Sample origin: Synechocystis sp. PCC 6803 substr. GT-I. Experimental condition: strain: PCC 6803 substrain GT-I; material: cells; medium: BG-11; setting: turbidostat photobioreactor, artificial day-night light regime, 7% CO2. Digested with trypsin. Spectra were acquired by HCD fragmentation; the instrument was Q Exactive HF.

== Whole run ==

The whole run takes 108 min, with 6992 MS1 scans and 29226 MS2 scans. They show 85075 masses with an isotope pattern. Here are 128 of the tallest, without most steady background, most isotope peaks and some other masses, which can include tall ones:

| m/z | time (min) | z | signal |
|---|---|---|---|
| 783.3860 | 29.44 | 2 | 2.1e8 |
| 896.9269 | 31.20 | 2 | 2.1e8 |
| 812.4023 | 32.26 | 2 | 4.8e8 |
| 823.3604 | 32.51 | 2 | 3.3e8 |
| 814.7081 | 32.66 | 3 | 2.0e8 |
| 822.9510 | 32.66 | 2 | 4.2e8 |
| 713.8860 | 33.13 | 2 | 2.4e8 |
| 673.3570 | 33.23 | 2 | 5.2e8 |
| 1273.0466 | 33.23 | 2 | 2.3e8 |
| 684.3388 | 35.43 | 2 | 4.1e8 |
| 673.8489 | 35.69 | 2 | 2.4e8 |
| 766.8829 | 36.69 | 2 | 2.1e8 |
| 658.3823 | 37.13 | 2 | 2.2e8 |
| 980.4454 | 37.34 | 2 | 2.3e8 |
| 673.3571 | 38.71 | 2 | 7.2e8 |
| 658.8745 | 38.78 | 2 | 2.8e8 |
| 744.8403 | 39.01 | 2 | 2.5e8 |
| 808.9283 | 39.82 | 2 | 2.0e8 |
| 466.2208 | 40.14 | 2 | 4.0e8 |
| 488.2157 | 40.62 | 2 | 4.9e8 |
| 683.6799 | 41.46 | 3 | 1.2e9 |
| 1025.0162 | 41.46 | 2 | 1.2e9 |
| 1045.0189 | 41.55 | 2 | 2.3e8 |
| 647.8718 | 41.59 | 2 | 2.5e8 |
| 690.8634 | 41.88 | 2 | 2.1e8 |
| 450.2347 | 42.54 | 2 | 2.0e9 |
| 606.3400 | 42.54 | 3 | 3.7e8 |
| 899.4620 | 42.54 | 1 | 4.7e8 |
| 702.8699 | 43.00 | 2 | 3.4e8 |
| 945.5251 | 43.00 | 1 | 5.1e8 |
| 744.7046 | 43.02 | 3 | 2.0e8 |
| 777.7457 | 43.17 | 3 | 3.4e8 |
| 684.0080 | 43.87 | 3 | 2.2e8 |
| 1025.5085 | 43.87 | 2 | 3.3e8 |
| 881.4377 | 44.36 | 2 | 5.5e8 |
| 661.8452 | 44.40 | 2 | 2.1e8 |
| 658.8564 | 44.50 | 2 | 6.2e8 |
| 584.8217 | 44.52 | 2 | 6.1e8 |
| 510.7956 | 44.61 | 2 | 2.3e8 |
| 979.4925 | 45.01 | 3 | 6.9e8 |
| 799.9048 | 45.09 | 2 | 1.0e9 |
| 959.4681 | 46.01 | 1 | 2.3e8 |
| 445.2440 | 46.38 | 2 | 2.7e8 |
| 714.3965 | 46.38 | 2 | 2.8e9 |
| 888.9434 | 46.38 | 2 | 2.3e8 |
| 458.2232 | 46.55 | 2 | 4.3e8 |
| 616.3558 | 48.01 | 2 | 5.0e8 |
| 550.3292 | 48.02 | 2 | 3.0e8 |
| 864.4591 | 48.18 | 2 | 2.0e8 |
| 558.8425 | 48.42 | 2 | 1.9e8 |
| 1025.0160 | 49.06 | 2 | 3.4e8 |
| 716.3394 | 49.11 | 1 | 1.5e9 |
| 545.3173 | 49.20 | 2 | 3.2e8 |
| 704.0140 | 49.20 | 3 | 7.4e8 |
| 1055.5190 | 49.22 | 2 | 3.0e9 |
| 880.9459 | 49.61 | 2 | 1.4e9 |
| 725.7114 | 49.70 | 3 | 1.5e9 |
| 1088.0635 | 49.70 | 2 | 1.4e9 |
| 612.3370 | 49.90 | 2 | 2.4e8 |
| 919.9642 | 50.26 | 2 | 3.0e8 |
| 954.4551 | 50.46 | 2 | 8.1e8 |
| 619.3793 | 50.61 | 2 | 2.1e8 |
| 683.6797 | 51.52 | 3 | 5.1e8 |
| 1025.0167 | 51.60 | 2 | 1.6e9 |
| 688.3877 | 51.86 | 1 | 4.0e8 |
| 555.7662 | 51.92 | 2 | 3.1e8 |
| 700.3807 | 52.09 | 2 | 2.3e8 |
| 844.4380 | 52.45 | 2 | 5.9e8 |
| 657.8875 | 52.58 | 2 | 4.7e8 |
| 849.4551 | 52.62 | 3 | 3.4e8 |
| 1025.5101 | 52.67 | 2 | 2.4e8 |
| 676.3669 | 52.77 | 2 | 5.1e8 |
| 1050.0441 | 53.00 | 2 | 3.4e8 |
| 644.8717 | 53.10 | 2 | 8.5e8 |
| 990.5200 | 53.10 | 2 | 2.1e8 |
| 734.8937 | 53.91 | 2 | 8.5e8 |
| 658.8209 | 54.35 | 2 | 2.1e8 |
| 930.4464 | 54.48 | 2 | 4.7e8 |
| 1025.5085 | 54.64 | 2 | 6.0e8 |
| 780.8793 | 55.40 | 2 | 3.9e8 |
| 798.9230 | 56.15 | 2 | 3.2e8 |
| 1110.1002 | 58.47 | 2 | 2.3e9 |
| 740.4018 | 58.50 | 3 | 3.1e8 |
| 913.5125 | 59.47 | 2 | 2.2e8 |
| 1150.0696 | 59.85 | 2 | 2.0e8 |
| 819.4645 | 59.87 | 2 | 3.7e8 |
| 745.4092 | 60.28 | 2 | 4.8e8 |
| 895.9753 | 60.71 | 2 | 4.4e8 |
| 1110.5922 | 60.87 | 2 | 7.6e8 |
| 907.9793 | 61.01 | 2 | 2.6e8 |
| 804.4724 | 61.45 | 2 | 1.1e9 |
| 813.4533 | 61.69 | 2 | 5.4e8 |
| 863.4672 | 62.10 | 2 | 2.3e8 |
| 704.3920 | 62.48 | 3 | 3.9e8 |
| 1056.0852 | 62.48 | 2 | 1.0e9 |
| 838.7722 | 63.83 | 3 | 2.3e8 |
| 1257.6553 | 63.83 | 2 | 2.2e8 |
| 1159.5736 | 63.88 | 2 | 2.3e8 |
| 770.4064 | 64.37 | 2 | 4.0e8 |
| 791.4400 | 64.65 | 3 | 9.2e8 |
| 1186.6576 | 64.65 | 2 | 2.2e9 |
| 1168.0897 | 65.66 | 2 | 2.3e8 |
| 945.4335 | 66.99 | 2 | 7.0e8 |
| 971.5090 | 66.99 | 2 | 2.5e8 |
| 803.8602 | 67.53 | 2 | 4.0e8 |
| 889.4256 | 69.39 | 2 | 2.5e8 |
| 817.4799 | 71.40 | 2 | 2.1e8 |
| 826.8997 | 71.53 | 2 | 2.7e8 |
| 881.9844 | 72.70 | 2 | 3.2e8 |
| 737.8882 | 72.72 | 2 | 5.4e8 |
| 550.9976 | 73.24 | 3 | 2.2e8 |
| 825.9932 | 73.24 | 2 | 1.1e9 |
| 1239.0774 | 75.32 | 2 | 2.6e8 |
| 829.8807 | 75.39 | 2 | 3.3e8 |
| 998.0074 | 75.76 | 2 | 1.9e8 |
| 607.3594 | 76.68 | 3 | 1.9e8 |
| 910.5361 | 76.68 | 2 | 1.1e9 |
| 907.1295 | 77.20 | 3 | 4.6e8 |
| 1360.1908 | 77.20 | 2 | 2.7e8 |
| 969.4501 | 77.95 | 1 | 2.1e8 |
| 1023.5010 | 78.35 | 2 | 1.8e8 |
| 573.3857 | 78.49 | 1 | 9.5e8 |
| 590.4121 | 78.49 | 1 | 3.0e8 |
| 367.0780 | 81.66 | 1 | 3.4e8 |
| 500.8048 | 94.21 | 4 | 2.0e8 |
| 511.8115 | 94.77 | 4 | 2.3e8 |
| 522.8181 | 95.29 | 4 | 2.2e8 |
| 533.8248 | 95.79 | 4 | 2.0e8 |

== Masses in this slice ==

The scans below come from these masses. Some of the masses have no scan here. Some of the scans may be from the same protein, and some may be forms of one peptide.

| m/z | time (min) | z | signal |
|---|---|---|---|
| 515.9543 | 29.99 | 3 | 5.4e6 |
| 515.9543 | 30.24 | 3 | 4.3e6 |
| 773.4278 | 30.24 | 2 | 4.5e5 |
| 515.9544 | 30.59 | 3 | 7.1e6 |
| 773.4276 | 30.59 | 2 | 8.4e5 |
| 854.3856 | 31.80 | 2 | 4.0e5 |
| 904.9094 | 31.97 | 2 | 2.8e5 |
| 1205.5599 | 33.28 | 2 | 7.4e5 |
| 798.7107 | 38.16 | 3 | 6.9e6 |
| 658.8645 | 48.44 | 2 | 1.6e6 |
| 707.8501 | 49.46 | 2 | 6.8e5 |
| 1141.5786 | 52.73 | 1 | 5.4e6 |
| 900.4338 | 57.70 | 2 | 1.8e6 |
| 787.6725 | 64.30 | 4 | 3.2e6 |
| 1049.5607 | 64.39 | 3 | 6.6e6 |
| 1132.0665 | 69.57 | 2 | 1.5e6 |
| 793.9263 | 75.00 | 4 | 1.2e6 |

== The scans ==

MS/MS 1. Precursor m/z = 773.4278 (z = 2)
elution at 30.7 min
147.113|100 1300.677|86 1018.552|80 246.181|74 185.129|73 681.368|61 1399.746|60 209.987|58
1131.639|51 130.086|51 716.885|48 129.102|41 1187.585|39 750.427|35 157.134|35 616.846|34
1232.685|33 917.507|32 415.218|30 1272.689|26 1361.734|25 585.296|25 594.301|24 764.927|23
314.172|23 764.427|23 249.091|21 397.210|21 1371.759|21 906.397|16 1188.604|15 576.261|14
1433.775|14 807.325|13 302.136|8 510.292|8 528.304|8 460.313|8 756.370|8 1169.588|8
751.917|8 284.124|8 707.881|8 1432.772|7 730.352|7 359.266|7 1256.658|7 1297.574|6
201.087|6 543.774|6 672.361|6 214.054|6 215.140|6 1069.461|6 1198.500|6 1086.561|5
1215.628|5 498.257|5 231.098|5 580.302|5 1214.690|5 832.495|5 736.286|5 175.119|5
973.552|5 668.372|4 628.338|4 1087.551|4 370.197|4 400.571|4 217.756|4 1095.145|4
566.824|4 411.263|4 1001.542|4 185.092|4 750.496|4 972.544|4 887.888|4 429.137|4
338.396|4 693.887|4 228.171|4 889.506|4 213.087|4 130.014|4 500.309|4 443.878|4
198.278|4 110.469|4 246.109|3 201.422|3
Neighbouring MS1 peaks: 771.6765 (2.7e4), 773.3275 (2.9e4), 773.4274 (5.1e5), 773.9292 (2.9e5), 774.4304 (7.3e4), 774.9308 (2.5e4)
Fragment matches:
147.113: y1 +K
246.181: y2 +V
359.266: y3 +I
460.313: y4 +T
917.507: y8
1018.552: y9 +T
1131.639: y10 +L
1232.685: y11 +T
616.846: y11(2+)
1361.734: y12 +E
681.368: y12(2+)
1432.772: y13 +A
716.885: y13(2+)
185.129: b2 +IA
314.172: b3 +E
415.218: b4 +T
528.304: b5 +L
543.774: b10(2+)
1187.585: b11 +T
594.301: b11(2+)
1300.677: b12 +I
1399.746: b13 +V
129.102: y1-18
130.086: y1-17
228.171: y2-18
672.361: y12-18(2+)
707.881: y13-18(2+)
397.210: b4-18
510.292: b5-18
1169.588: b11-18
585.296: b11-18(2+)
157.134: a2
500.309: a5
1272.689: a12
764.427: parent-18(2+)
201.087: int AE
213.087: int ET-18
215.140: int TL
231.098: int ET
284.124: int AET-18
302.136: int AET
764.927: parent-18(2+) M+1
Putative peptide: IAETLTGS(+27.99)RETIVK - medium, 65% or IAETLT(+27.99)GSRETIVK - very low, 15% or other - very low, 20%
Protein: Allophycocyanin alpha chain (apcA, Q01951), if the peptide is right

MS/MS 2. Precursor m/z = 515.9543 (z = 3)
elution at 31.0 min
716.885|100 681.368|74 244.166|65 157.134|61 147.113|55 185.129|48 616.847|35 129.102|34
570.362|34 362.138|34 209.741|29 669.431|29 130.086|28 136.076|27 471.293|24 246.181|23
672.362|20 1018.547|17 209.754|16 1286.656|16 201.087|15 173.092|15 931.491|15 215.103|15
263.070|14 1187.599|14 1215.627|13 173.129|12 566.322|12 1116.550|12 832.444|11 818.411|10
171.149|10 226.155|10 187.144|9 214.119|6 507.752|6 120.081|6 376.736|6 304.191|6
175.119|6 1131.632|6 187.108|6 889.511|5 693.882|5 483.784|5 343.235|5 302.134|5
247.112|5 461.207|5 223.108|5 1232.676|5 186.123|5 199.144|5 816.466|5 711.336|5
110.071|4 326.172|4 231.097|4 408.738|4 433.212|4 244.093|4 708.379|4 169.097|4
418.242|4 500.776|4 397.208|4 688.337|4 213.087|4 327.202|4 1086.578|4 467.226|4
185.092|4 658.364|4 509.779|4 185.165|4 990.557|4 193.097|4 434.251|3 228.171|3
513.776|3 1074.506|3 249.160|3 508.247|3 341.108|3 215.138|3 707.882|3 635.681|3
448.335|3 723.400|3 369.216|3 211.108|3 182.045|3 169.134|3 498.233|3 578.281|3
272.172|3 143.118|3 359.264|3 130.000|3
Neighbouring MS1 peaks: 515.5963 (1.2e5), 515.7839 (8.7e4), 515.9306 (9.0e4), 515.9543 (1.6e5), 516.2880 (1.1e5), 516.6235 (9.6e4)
Fragment matches:
147.113: y1 +K
246.181: y2 +V
359.264: y3 +I
889.511: y8
1018.547: y9 +T(+27.99)
509.779: y9(2+)
1131.632: y10 +L
566.322: y10(2+)
1232.676: y11 +T
616.847: y11(2+)
681.368: y12(2+) +E
716.885: y13(2+) +A
185.129: b2 +IA
1187.599: b11
129.102: y1-18
130.086: y1-17
228.171: y2-18
500.776: y9-18(2+)
672.362: y12-18(2+)
707.882: y13-18(2+)
708.379: y13-17(2+)
397.208: b4-18
157.134: a2
173.092: int AE-28
187.144: int TL-28
201.087: int AE
213.087: int ET-18
215.138: int TL
231.097: int ET
302.134: int AET
Putative peptide: IAETLT(+27.99)GSRETIVK - fairly high, 85% or other - very low, 15%
Protein: Allophycocyanin alpha chain (apcA, Q01951)

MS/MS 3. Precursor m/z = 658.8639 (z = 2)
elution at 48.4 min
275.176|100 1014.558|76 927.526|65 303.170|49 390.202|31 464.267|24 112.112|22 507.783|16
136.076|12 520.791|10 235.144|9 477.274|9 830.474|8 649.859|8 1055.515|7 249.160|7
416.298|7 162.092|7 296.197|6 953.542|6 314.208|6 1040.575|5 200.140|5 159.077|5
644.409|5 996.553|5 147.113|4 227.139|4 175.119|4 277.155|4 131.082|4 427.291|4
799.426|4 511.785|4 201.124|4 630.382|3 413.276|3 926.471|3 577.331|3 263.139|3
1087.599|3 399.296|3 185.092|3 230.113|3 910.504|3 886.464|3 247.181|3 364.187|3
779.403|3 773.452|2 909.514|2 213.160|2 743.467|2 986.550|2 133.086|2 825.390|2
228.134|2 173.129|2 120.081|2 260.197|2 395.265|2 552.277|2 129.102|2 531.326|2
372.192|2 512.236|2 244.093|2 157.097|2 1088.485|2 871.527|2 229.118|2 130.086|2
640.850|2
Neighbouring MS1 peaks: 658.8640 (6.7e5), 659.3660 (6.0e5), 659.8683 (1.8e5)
Fragment matches:
147.113: y1 +K
260.197: y2 +I
416.298: y3 +R
531.326: y4 +D
644.409: y5 +L
773.452: y6 +E
830.474: y7 +G
927.526: y8 +P
464.267: y8(2+)
1014.558: y9 +S
507.783: y9(2+)
303.170: b2 +(+26.02)-YL
390.202: b3 +S
129.102: y1-18
130.086: y1-17
909.514: y8-18
910.504: y8-17
996.553: y9-18
372.192: b3-18
162.092: a1
275.176: a2
649.859: parent-18(2+)
157.097: int SP-28
173.129: int LS-28
185.092: int SP
201.124: int LS
229.118: int LD
512.236: int PGELD
136.076: Y immonium
Putative peptide: (+26.02)-YLSPGELDRIK - low, 55% or other - low, 45%
Protein: Allophycocyanin alpha chain (apcA, Q01951), if the peptide is right

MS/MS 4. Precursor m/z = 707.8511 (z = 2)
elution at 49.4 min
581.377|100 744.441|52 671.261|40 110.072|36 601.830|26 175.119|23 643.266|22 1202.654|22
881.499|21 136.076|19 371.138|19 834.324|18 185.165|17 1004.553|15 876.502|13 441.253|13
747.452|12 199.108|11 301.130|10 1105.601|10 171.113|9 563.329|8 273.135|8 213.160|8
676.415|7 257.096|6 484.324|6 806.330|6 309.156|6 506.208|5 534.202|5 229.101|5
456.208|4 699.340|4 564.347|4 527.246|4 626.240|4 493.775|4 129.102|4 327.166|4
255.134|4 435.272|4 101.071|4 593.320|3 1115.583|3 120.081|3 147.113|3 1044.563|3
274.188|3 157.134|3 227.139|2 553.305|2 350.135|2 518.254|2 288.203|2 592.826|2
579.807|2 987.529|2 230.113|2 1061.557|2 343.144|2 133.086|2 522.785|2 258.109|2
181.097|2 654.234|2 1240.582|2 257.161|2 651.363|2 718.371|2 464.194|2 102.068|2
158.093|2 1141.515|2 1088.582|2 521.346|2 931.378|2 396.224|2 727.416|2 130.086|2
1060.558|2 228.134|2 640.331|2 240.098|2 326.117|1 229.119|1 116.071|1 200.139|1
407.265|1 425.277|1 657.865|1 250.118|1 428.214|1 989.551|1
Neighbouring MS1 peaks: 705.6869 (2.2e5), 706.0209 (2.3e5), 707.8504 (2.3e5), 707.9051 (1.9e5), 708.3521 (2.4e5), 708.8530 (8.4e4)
Fragment matches:
175.119: y1 +R
274.188: y2 +V
484.324: y4 +PI
581.377: y5 +P
744.441: y6 +Y
881.499: y7 +H
441.253: y7(2+)
1044.563: y8 +Y
522.785: y8(2+)
579.807: y9(2+) +N
257.096: b2 +C(+39.99)L
371.138: b3 +N
534.202: b4 +Y
671.261: b5 +H
834.324: b6 +Y
931.378: b7 +P
1141.515: b9 +PI
1240.582: b10 +V
158.093: y1-17
257.161: y2-17
564.347: y5-17
727.416: y6-17
654.234: b5-17
506.208: b8-17(2+)
229.101: a2
343.144: a3
643.266: a5
806.330: a6
699.340: parent-17(2+)
185.165: int IV-28
200.139: int LN-28
213.160: int IV
228.134: int LN
273.135: int YH-28
301.130: int YH
407.265: int PPIV
464.194: int YHY
110.072: H immonium
136.076: Y immonium
Putative peptide: C(+39.99)LNYHYPPIVR - medium, 75% or other - very low, 25%
Protein: Metalloprotease slr0863 (slr0863, P73754), if the peptide is right

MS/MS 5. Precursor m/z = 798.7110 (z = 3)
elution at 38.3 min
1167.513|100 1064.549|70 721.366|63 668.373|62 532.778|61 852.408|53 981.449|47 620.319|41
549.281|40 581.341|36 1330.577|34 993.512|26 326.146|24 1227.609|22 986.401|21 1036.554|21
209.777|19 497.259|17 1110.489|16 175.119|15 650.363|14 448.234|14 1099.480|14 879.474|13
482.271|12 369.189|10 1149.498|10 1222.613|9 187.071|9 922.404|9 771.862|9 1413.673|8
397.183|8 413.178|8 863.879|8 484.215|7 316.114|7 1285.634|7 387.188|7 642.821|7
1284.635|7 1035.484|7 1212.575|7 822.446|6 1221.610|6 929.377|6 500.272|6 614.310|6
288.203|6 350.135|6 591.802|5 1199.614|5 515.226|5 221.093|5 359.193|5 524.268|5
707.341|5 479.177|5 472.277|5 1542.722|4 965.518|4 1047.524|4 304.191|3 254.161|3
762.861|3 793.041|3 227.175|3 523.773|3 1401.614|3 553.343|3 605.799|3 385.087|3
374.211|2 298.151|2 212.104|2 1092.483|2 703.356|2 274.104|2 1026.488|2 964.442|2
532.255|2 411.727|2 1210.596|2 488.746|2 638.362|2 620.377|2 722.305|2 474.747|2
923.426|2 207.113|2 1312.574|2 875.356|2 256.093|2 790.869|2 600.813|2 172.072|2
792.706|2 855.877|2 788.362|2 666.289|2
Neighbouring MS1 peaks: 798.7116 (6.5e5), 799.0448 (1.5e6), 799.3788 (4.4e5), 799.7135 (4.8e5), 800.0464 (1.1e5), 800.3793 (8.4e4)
Fragment matches:
175.119: y1 +R
288.203: y2 +L
448.234: y3 +C(+57.02)
549.281: y4 +T
620.319: y5 +A
721.366: y6 +T
852.408: y7 +M
981.449: y8 +E
1110.489: y9 +E
1167.513: y10 +G
1330.577: y11 +Y
1401.614: y12 +A
863.879: y16(2+)
254.161: b2 +RP
369.189: b3 +D
482.271: b4 +I
581.341: b5 +V
668.373: b6 +S
822.446: b8 +PG
411.727: b8(2+)
879.474: b9 +G
993.512: b10 +N
497.259: b10(2+)
1064.549: b11 +A
532.778: b11(2+)
1227.609: b12 +Y
614.310: b12(2+)
1284.635: b13 +G
642.821: b13(2+)
1413.673: b14 +E
707.341: b14(2+)
1542.722: b15 +E
771.862: b15(2+)
923.426: b18(2+) +MTA
532.255: y4-17
703.356: y6-18
1092.483: y9-18
1149.498: y10-18
1312.574: y11-18
650.363: b6-18
374.211: b7-18(2+)
488.746: b10-17(2+)
1047.524: b11-17
523.773: b11-18(2+)
524.268: b11-17(2+)
1210.596: b12-17
605.799: b12-17(2+)
762.861: b15-18(2+)
553.343: a5
965.518: a10
1036.554: a11
1199.614: a12
792.706: parent-18(3+)
793.041: parent-17(3+)
172.072: int GN
187.071: int GE
212.104: int PGG
221.093: int YG
316.114: int GEE
326.146: int PGGN
350.135: int YGE
397.183: int PGGNA
479.177: int YGEE
1285.634: b13 M+1
Putative peptide: RPDIVSPGGNAYGEEMTATC(+57.02)LR - high, 99%
Protein: Allophycocyanin alpha chain (apcA, Q01951)

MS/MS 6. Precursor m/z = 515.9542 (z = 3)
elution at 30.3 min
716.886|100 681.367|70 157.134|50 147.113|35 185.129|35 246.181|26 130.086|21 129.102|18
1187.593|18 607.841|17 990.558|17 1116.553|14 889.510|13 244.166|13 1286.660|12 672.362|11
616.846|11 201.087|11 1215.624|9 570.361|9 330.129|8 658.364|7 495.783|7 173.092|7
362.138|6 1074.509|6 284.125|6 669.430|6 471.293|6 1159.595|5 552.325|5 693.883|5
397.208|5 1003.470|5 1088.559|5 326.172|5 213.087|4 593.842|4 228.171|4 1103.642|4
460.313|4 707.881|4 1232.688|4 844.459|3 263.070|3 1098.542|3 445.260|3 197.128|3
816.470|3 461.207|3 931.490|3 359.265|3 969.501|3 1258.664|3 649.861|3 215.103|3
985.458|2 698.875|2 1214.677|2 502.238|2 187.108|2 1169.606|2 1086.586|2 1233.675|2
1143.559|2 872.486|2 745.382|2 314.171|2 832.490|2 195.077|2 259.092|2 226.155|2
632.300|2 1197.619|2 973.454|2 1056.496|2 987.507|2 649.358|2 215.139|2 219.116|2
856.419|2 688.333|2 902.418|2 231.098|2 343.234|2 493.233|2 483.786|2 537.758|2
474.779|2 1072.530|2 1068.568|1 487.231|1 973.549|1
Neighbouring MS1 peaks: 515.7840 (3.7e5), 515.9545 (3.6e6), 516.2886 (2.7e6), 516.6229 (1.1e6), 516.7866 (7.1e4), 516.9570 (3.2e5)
The same precursor as scan 2. A modification may sit on another residue here, which would move the fragments between the two sites. Shared peaks include scan 2's y1, y2, y3, y8, y11, y11(2+), y12(2+) and y13(2+).
Fragment matches:
147.113: y1 +K
246.181: y2 +V
359.265: y3 +I
460.313: y4 +T
832.490: y7 +SRE
889.510: y8 +G
445.260: y8(2+)
990.558: y9 +T
495.783: y9(2+)
1103.642: y10 +L
552.325: y10(2+)
1232.688: y11 +T(+27.99)
616.846: y11(2+)
681.367: y12(2+) +E
716.886: y13(2+) +A
185.129: b2 +IA
314.171: b3 +E
1187.593: b11
129.102: y1-18
130.086: y1-17
228.171: y2-18
872.486: y8-17
1214.677: y11-18
607.841: y11-18(2+)
672.362: y12-18(2+)
707.881: y13-18(2+)
157.134: a2
1159.595: a11
173.092: int AE-28
197.128: int LT-18
201.087: int AE
213.087: int ET-18
215.139: int LT
231.098: int ET
259.092: int ET(+27.99)
330.129: int AET(+27.99)
Putative peptide: IAET(+27.99)LTGSRETIVK - fairly high, 90%
Protein: Allophycocyanin alpha chain (apcA, Q01951)

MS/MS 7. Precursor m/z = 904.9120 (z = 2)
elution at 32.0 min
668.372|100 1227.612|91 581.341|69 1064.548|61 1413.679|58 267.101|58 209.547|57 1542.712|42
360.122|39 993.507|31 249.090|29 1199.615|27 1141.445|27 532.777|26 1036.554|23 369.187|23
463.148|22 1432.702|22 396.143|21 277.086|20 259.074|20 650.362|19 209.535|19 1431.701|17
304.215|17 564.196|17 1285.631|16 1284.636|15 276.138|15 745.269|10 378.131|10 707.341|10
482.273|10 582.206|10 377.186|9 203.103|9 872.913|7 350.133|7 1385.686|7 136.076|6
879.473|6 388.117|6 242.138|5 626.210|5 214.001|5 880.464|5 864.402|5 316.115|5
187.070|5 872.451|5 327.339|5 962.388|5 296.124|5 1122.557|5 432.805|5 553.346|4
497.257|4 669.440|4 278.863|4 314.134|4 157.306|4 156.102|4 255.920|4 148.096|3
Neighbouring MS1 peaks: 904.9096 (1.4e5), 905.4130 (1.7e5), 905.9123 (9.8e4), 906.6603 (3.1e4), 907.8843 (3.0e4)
Against scan 5, the neutral mass is about 585.30 Da lighter. Shared peaks include that scan's b10(2+), b11, b11(2+), b12, b13, b14, b14(2+) and b15. Shifted by that mass: that scan's y7 to 267.101 (y2 here), y8 to 396.143 (y3 here), y10 to 582.206 (y5 here), y11 to 745.269 (y6 here).
Fragment matches:
267.101: y2 +M(+15.99)T
396.143: y3 +E
582.206: y5 +GE
745.269: y6 +Y
1141.445: y11
369.187: b3 +RPD
482.273: b4 +I
581.341: b5 +V
668.372: b6 +S
879.473: b9 +PGG
993.507: b10 +N
497.257: b10(2+)
1064.548: b11 +A
532.777: b11(2+)
1227.612: b12 +Y
1284.636: b13 +G
1413.679: b14 +E
707.341: b14(2+)
1542.712: b15 +E
203.103: y2-64
249.090: y2-18
378.131: y3-18
564.196: y5-18
650.362: b6-18
553.346: a5
1036.554: a11
1199.615: a12
1385.686: a14
872.913: parent-64(2+)
187.070: int GE
259.074: int EM(+15.99)-18
277.086: int EM(+15.99)
316.115: int GEE
350.133: int YGE
463.148: int GEEM(+15.99)
136.076: Y immonium
1285.631: b13 M+1
Putative peptide: RPDIVSPGGNAYGEEM(+15.99)T - high, 99%
Protein: Allophycocyanin alpha chain (apcA, Q01951)

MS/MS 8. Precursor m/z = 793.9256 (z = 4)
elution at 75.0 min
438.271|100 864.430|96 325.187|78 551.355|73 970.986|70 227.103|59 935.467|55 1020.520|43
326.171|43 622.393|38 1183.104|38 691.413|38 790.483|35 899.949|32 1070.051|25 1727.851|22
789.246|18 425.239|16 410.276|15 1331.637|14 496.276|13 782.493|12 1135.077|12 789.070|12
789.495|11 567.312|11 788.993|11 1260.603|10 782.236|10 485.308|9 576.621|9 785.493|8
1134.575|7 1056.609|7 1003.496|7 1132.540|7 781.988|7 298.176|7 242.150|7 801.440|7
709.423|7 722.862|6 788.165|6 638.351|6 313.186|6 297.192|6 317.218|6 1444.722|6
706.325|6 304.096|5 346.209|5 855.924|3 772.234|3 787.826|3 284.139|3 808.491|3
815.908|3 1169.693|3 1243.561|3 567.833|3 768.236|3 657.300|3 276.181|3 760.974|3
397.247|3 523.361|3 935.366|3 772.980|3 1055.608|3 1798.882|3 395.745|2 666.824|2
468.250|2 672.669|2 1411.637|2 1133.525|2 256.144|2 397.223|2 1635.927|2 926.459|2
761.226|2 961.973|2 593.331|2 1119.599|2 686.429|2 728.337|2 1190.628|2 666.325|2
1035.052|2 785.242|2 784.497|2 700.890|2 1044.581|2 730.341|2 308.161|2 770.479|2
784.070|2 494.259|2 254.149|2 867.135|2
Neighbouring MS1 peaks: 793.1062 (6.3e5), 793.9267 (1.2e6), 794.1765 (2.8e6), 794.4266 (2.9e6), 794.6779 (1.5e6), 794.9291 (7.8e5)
Fragment matches:
317.218: y3 +LGK
485.308: y5 +PA
801.440: y7 +RC(+57.02)
1003.496: y9 +SD
1132.540: y10 +E
1260.603: y11 +Q
1331.637: y12 +A
666.325: y12(2+)
1444.722: y13 +L
722.862: y13(2+)
815.908: y14(2+) +W
1727.851: y15 +P
864.430: y15(2+)
576.621: y15(3+)
1798.882: y16 +A
899.949: y16(2+)
935.467: y17(2+) +A
970.986: y18(2+) +A
1020.520: y19(2+) +V
1070.051: y20(2+) +V
1134.575: y21(2+) +E
1183.104: y22(2+) +P
789.070: y22(3+)
325.187: b3 +(+26.02)-LGQ
438.271: b4 +L
551.355: b5 +L
622.393: b6 +A
709.423: b7 +S
808.491: b8 +V
855.924: y15-17(2+)
926.459: y17-18(2+)
961.973: y18-18(2+)
308.161: b3-17
691.413: b7-18
790.483: b8-18
297.192: a3
410.276: a4
523.361: a5
227.103: int PE
242.150: int QL
256.144: int PW-28
284.139: int PW
313.186: int LAQ
326.171: int VPE
397.223: int PWL
425.239: int VPEV
496.276: int PEVVA
567.312: int PEVVAA
666.824: y12(2+) M+1
1135.077: y21(2+) M+1
Putative peptide: (+26.02)-LGQLLASVPEVVAAAPWLAQESDRC(+57.02)PALGK - fairly high, 90%
Protein: UDP-N-acetylmuramoyl-L-alanyl-D-glutamate--2,6-diaminopimelate ligase (murE, Q55469)

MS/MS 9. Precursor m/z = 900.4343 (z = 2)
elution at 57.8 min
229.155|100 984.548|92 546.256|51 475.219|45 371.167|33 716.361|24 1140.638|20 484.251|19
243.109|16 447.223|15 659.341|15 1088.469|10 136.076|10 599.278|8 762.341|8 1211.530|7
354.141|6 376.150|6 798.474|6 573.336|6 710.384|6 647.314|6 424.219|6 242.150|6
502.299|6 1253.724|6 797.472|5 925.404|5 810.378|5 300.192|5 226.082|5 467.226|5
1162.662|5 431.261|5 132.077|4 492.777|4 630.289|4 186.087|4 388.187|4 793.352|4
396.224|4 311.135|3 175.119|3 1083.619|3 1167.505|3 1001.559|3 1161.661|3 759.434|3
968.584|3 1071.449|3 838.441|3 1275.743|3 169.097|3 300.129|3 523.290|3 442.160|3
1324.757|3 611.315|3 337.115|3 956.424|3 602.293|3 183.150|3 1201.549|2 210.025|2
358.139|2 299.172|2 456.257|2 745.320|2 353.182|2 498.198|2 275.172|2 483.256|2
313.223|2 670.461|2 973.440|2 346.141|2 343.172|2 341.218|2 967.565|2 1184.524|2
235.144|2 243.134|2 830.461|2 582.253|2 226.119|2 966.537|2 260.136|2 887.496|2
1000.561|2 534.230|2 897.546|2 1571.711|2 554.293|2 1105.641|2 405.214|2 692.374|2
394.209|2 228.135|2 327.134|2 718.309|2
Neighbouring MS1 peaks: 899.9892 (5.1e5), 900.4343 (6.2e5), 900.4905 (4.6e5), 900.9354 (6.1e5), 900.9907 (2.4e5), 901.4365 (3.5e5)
Fragment matches:
229.155: y2 +PL
300.192: y3 +A
243.109: b2 +NQ
371.167: b3 +Q
484.251: b4 +I
647.314: b5 +Y
810.378: b6 +Y
973.440: b7 +Y
1088.469: b8 +D
1201.549: b9 +L
1571.711: b13
396.224: y4-18
226.082: b2-17
354.141: b3-17
467.226: b4-17
630.289: b5-17
793.352: b6-17
956.424: b7-17
1071.449: b8-17
1184.524: b9-17
343.172: a3
456.257: a4
299.172: int LGQ
300.129: int GQN
405.214: int QIY
442.160: int YYD
136.076: Y immonium
Putative peptide: NQQIYYYDLGQNAPL - high, 99%
Protein: Slr0209 protein (slr0209, Q55782)

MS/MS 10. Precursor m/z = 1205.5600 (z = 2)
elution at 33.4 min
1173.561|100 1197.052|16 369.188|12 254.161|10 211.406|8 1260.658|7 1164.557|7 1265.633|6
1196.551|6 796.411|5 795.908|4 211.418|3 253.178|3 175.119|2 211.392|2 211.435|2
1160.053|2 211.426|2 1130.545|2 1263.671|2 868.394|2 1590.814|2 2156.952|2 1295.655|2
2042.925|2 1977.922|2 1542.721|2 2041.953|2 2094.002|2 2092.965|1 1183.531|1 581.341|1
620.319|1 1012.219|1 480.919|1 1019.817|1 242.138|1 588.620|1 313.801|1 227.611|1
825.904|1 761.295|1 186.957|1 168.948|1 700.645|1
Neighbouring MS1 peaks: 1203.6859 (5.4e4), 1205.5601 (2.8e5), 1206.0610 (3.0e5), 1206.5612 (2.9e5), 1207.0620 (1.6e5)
Relative to scan 5, this peptide measures about 15.99 Da heavier. Recurring here: that scan's b2, b3, b5, b15, y1 and y5. Shifted by that mass: scan 5's y7 to 868.394.
Fragment matches:
175.119: y1 +R
620.319: y5
868.394: y7 +M(+15.99)T
2041.953: y19
2156.952: y20 +D
254.161: b2 +RP
369.188: b3 +D
581.341: b5 +IV
1542.721: b15
1977.922: y19-64
2092.965: y20-64
1173.561: parent-64(2+)
1196.551: parent-18(2+)
1197.052: parent-17(2+)
Putative peptide: RPDIVSPGGNAYGEEM(+15.99)TATC(+57.02)LR - fairly high, 90%
Protein: Allophycocyanin alpha chain (apcA, Q01951)

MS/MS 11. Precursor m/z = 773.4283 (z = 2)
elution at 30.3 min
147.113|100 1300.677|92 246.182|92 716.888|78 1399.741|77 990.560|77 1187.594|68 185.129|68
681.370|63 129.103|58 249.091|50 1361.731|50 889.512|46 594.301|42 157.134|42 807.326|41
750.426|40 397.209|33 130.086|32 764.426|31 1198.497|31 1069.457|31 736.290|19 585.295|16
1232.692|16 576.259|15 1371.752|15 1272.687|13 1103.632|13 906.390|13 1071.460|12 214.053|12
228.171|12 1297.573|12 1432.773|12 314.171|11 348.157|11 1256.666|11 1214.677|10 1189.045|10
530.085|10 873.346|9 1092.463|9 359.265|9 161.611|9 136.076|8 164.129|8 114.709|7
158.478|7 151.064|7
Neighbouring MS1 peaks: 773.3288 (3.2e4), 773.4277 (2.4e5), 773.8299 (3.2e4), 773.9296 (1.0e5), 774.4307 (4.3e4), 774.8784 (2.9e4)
Same neutral mass as scan 2, at another charge. A modification may sit on another residue here, which would move the fragments between the two sites. Recurring here: scan 2's b11, y1, y2, y3, y8, y11, y12(2+) and y13(2+).
Fragment matches:
147.113: y1 +K
246.182: y2 +V
359.265: y3 +I
889.512: y8
990.560: y9 +T
1232.692: y11 +T(+27.99)L
1361.731: y12 +E
681.370: y12(2+)
1432.773: y13 +A
716.888: y13(2+)
185.129: b2 +IA
314.171: b3 +E
1187.594: b11
594.301: b11(2+)
1300.677: b12 +I
1399.741: b13 +V
129.103: y1-18
130.086: y1-17
228.171: y2-18
1214.677: y11-18
585.295: b11-18(2+)
157.134: a2
1272.687: a12
1371.752: a13
764.426: parent-18(2+)
Putative peptide: IAET(+27.99)LTGSRETIVK - fairly high, 85% or other - very low, 15%
Protein: Allophycocyanin alpha chain (apcA, Q01951)

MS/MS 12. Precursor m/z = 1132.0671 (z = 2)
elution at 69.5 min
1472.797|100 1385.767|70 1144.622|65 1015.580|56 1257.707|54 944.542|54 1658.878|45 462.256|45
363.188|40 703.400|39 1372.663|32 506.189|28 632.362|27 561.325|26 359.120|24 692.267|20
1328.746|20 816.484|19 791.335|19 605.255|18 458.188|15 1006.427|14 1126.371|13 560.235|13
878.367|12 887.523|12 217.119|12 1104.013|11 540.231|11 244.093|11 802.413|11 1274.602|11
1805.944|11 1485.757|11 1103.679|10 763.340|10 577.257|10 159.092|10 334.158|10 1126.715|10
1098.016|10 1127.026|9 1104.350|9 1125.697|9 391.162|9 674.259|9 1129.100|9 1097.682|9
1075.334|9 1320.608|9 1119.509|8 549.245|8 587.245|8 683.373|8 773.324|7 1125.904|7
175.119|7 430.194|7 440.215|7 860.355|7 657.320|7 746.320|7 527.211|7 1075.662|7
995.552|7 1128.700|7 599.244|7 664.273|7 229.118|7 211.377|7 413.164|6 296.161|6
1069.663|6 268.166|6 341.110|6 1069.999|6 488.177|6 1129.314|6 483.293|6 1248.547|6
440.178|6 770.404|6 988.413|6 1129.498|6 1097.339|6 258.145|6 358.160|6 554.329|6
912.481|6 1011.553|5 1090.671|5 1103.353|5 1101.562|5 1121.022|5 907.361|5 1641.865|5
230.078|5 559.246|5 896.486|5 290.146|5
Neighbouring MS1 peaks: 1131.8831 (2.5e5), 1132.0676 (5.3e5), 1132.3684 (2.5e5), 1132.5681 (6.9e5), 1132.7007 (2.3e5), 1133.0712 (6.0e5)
Fragment matches:
363.188: y3 +SEK
462.256: y4 +V
561.325: y5 +V
632.362: y6 +A
703.400: y7 +A
816.484: y8 +I
887.523: y9 +A
944.542: y10 +G
1015.580: y11 +A
1144.622: y12 +E
1257.707: y13 +L
1328.746: y14 +A
1385.767: y15 +G
1472.797: y16 +S
1658.878: y17 +W
1805.944: y18 +F
458.188: b5
605.255: b6 +F
791.335: b7 +W
878.367: b8 +S
1006.427: b10 +GA
1119.509: b11 +L
1248.547: b12 +E
258.145: y2-18
1641.865: y17-17
440.178: b5-18
587.245: b6-18
773.324: b7-18
860.355: b8-18
988.413: b10-18
430.194: a5
763.340: a7
230.078: int DGG
244.093: int GGE
334.158: int FW
359.120: int DGGE
391.162: int GGEF
159.092: W immonium
Putative peptide: VDGGEFWSGALEAGAIAAVVSEK - high, 99%
Protein: UDP-N-acetylmuramoyl-L-alanyl-D-glutamate--2,6-diaminopimelate ligase (murE, Q55469)

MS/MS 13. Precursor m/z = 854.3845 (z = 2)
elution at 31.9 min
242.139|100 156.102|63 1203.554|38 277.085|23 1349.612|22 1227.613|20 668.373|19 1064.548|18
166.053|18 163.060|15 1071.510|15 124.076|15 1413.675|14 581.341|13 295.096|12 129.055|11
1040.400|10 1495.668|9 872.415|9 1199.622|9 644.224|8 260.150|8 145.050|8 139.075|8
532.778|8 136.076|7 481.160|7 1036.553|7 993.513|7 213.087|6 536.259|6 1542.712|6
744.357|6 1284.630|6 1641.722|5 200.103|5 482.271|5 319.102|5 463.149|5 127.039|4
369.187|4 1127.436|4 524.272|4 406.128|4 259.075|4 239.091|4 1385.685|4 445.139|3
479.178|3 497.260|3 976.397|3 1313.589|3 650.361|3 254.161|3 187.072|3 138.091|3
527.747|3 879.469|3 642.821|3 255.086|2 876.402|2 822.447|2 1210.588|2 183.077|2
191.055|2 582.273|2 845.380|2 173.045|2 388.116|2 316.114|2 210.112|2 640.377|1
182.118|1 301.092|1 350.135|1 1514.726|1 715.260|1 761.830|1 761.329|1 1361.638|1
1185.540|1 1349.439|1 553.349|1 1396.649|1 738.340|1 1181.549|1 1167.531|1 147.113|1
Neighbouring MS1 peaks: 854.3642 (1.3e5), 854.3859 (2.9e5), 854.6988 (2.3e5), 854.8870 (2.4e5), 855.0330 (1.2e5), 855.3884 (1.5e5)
Against scan 7, this peptide measures about 101.06 Da lighter. Shared peaks include scan 7's b10, b10(2+), b11, b11(2+), b12, b13, b14 and b15. Moved by the same mass: scan 7's y3 to 295.096 (y2 here), y5 to 481.160 (y4 here), y6 to 644.224 (y5 here), y11 to 1040.400 (y10 here).
Fragment matches:
166.053: y1 +M(+15.99)
295.096: y2 +E
481.160: y4 +GE
644.224: y5 +Y
715.260: y6 +A
1040.400: y10
1127.436: y11 +S
254.161: b2 +RP
369.187: b3 +D
482.271: b4 +I
581.341: b5 +V
668.373: b6 +S
822.447: b8 +PG
879.469: b9 +G
993.513: b10 +N
497.260: b10(2+)
1064.548: b11 +A
532.778: b11(2+)
1227.613: b12 +Y
1284.630: b13 +G
642.821: b13(2+)
1413.675: b14 +E
1542.712: b15 +E
277.085: y2-18
406.128: y3-18
463.149: y4-18
976.397: y10-64
650.361: b6-18
1210.588: b12-17
1396.649: b14-17
553.349: a5
640.377: a6
1036.553: a11
1199.622: a12
1385.685: a14
1514.726: a15
845.380: parent-18(2+)
316.114: int GEE
350.135: int YGE
479.178: int YGEE
136.076: Y immonium
Putative peptide: RPDIVSPGGNAYGEEM(+15.99) - high, 99%
Protein: Allophycocyanin alpha chain (apcA, Q01951)

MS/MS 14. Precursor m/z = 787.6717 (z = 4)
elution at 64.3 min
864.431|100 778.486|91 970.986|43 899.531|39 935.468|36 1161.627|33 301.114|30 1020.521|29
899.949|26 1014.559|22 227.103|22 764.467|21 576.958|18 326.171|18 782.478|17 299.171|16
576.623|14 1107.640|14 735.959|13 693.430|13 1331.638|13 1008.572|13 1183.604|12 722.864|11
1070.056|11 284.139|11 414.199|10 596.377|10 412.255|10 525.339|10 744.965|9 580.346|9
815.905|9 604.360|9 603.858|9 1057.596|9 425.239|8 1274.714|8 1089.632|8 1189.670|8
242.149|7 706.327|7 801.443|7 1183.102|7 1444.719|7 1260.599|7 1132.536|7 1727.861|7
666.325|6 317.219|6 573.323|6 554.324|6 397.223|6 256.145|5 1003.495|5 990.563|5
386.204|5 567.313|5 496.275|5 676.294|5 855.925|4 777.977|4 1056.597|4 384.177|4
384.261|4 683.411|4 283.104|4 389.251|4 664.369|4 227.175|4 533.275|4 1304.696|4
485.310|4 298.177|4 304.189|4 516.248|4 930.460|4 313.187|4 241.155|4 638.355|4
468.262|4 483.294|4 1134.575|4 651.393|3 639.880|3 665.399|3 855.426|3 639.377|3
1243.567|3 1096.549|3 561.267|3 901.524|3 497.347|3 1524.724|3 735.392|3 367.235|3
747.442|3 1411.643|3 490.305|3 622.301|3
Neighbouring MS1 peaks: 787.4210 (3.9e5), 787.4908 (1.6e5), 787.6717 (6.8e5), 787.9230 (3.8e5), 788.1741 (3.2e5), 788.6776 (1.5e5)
Fragment matches:
317.219: y3 +LGK
485.310: y5 +PA
801.443: y7 +RC(+57.02)
1003.495: y9 +SD
1132.536: y10 +E
1260.599: y11 +Q
1331.638: y12 +A
666.325: y12(2+)
1444.719: y13 +L
722.864: y13(2+)
815.905: y14(2+) +W
1727.861: y15 +P
864.431: y15(2+)
576.623: y15(3+)
899.949: y16(2+) +A
935.468: y17(2+) +A
970.986: y18(2+) +A
1020.521: y19(2+) +V
1070.056: y20(2+) +V
1134.575: y21(2+) +E
1183.102: y22(2+) +P
299.171: b3 +LGQ
412.255: b4 +L
525.339: b5 +L
596.377: b6 +A
683.411: b7 +S
782.478: b8 +V
1008.572: b10 +PE
1107.640: b11 +V
1243.567: y11-17
855.426: y15-18(2+)
855.925: y15-17(2+)
665.399: b7-18
764.467: b8-18
990.563: b10-18
1089.632: b11-18
384.261: a4
497.347: a5
227.103: int PE
227.175: int LL
242.149: int QL
256.145: int PW-28
284.139: int PW
313.187: int LAQ
326.171: int VPE
397.223: int PWL
425.239: int VPEV
468.262: int APWL
496.275: int PEVVA
567.313: int PEVVAA
576.958: y15(3+) M+1
1183.604: y22(2+) M+1
Putative peptide: LGQLLASVPEVVAAAPWLAQESDRC(+57.02)PALGK isolated at M+1 - high, 99%
Protein: UDP-N-acetylmuramoyl-L-alanyl-D-glutamate--2,6-diaminopimelate ligase (murE, Q55469)

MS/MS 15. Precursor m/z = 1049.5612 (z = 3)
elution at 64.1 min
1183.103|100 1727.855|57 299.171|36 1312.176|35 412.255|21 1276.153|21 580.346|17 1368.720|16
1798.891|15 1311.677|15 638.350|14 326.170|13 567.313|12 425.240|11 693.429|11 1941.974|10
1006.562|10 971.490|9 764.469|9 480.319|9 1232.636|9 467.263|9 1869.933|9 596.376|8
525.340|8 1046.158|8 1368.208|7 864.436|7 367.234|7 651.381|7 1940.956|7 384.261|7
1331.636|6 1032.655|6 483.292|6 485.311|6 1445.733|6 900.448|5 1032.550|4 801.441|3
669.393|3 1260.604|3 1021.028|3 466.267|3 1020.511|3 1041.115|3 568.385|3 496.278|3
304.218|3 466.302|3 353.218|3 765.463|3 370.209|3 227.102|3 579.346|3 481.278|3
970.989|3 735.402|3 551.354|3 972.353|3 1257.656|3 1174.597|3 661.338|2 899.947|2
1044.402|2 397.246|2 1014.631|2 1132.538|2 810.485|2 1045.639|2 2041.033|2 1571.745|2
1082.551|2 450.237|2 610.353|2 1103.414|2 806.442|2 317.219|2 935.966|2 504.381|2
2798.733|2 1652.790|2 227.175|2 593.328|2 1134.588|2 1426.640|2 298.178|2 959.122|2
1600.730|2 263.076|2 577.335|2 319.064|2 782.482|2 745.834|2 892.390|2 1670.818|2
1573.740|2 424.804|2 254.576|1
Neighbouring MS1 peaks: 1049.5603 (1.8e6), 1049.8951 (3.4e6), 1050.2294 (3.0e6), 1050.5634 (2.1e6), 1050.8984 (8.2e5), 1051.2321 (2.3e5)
Relative to scan 8, the neutral mass is about 26.01 Da lighter. The peaks in common include that scan's y15, y15(2+), y16, y16(2+), y18(2+), y19(2+), y21(2+) and y22(2+). Shifted by that mass: scan 8's b3 to 299.171, b4 to 412.255, b5 to 525.340, b6 to 596.376, b8 to 782.482.
Fragment matches:
317.219: y3 +LGK
485.311: y5 +PA
801.441: y7 +RC(+57.02)
1132.538: y10 +ESD
1260.604: y11 +Q
1331.636: y12 +A
1727.855: y15 +PWL
864.436: y15(2+)
1798.891: y16 +A
899.947: y16(2+)
1869.933: y17 +A
1940.956: y18 +A
970.989: y18(2+)
1020.511: y19(2+) +V
1134.588: y21(2+) +EV
1183.103: y22(2+) +P
1232.636: y23(2+) +V
1276.153: y24(2+) +S
1311.677: y25(2+) +A
1368.208: y26(2+) +L
299.171: b3 +LGQ
412.255: b4 +L
525.340: b5 +L
596.376: b6 +A
782.482: b8 +SV
1174.597: y22-17(2+)
579.346: b6-17
764.469: b8-18
384.261: a4
568.385: a6
227.102: int PE
227.175: int LL
326.170: int VPE
425.240: int VPEV
496.278: int PEVVA
567.313: int PEVVAA
1312.176: y25(2+) M+1
1368.720: y26(2+) M+1
1941.974: y18 M+1
Putative peptide: LGQLLASVPEVVAAAPWLAQESDRC(+57.02)PALGK - high, 99%
Protein: UDP-N-acetylmuramoyl-L-alanyl-D-glutamate--2,6-diaminopimelate ligase (murE, Q55469)

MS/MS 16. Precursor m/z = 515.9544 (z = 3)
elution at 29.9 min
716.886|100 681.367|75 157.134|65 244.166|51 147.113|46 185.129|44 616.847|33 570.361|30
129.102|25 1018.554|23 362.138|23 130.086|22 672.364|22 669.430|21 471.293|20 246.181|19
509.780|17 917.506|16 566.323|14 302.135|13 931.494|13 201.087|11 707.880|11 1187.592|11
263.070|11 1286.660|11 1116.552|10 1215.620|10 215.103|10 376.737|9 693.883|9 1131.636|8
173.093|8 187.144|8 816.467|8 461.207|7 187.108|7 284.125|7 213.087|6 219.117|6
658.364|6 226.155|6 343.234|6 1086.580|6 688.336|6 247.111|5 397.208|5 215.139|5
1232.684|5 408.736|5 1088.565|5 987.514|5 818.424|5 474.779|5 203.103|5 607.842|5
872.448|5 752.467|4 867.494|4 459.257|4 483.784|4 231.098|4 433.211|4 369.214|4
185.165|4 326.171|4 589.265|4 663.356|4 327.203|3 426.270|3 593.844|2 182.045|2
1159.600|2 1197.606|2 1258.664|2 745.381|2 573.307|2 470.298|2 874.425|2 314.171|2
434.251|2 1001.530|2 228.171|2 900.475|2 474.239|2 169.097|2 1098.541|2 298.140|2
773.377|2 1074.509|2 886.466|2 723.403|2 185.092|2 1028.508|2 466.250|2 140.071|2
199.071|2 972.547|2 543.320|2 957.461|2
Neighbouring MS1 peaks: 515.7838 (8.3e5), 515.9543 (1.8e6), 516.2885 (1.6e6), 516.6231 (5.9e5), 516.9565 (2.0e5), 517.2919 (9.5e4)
The same precursor as scan 2. A modification may sit on another residue here, which would move the fragments between the two sites. The peaks in common include scan 2's y9, y9(2+), y10, y10(2+), y11, y11(2+), y12(2+) and y13(2+).
Fragment matches:
147.113: y1 +K
246.181: y2 +V
917.506: y8
459.257: y8(2+)
1018.554: y9 +T
509.780: y9(2+)
1131.636: y10 +L
566.323: y10(2+)
1232.684: y11 +T
616.847: y11(2+)
681.367: y12(2+) +E
716.886: y13(2+) +A
185.129: b2 +IA
314.171: b3 +E
1187.592: b11
129.102: y1-18
130.086: y1-17
228.171: y2-18
470.298: y4-18
900.475: y8-17
1001.530: y9-17
607.842: y11-18(2+)
672.364: y12-18(2+)
707.880: y13-18(2+)
397.208: b4-18
157.134: a2
1159.600: a11
173.093: int AE-28
187.144: int TL-28
201.087: int AE
203.103: int ET-28
213.087: int ET-18
215.139: int TL
231.098: int ET
284.125: int AET-18
302.135: int AET
Putative peptide: IAETLTGSRET(+27.99)IVK - medium, 65% or IAETLTGS(+27.99)RETIVK - very low, 25%
Protein: Allophycocyanin alpha chain (apcA, Q01951)

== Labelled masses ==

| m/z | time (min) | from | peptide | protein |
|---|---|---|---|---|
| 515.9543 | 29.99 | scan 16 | IAETLTGSRET(+27.99)IVK (site uncertain) | apcA |
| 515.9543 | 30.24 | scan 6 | IAET(+27.99)LTGSRETIVK | apcA |
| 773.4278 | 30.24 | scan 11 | IAET(+27.99)LTGSRETIVK | apcA |
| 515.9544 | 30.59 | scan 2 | IAETLT(+27.99)GSRETIVK | apcA |
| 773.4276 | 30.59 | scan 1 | IAETLTGS(+27.99)RETIVK (uncertain) | apcA, if the peptide is right |
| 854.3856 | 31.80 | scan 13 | RPDIVSPGGNAYGEEM(+15.99) | apcA |
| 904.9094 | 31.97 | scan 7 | RPDIVSPGGNAYGEEM(+15.99)T | apcA |
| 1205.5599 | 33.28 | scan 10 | RPDIVSPGGNAYGEEM(+15.99)TATC(+57.02)LR | apcA |
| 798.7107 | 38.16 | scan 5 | RPDIVSPGGNAYGEEMTATC(+57.02)LR | apcA |
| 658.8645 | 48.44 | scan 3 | (+26.02)-YLSPGELDRIK (uncertain) | apcA, if the peptide is right |
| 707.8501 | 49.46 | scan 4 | C(+39.99)LNYHYPPIVR (uncertain) | slr0863, if the peptide is right |
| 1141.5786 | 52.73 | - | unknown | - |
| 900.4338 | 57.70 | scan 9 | NQQIYYYDLGQNAPL | Slr0209 protein (Q55782) |
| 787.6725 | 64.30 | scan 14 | LGQLLASVPEVVAAAPWLAQESDRC(+57.02)PALGK isolated at M+1 | murE |
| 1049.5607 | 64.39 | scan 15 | LGQLLASVPEVVAAAPWLAQESDRC(+57.02)PALGK | murE |
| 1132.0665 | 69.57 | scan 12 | VDGGEFWSGALEAGAIAAVVSEK | murE |
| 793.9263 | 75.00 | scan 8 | (+26.02)-LGQLLASVPEVVAAAPWLAQESDRC(+57.02)PALGK | murE |

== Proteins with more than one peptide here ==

- Scans 2, 5, 6, 7, 10, 11, 13 and 16: 4 peptides of Allophycocyanin alpha chain (apcA, Q01951). These scans cover residues 39-52 and 62-83 of its 161 residues. Scans 1 and 3 may belong here too.
- Scans 8, 12, 14 and 15: 2 peptides of UDP-N-acetylmuramoyl-L-alanyl-D-glutamate--2,6-diaminopimelate ligase (murE, Q55469). These scans cover residues 4-33 and 59-81 of its 505 residues.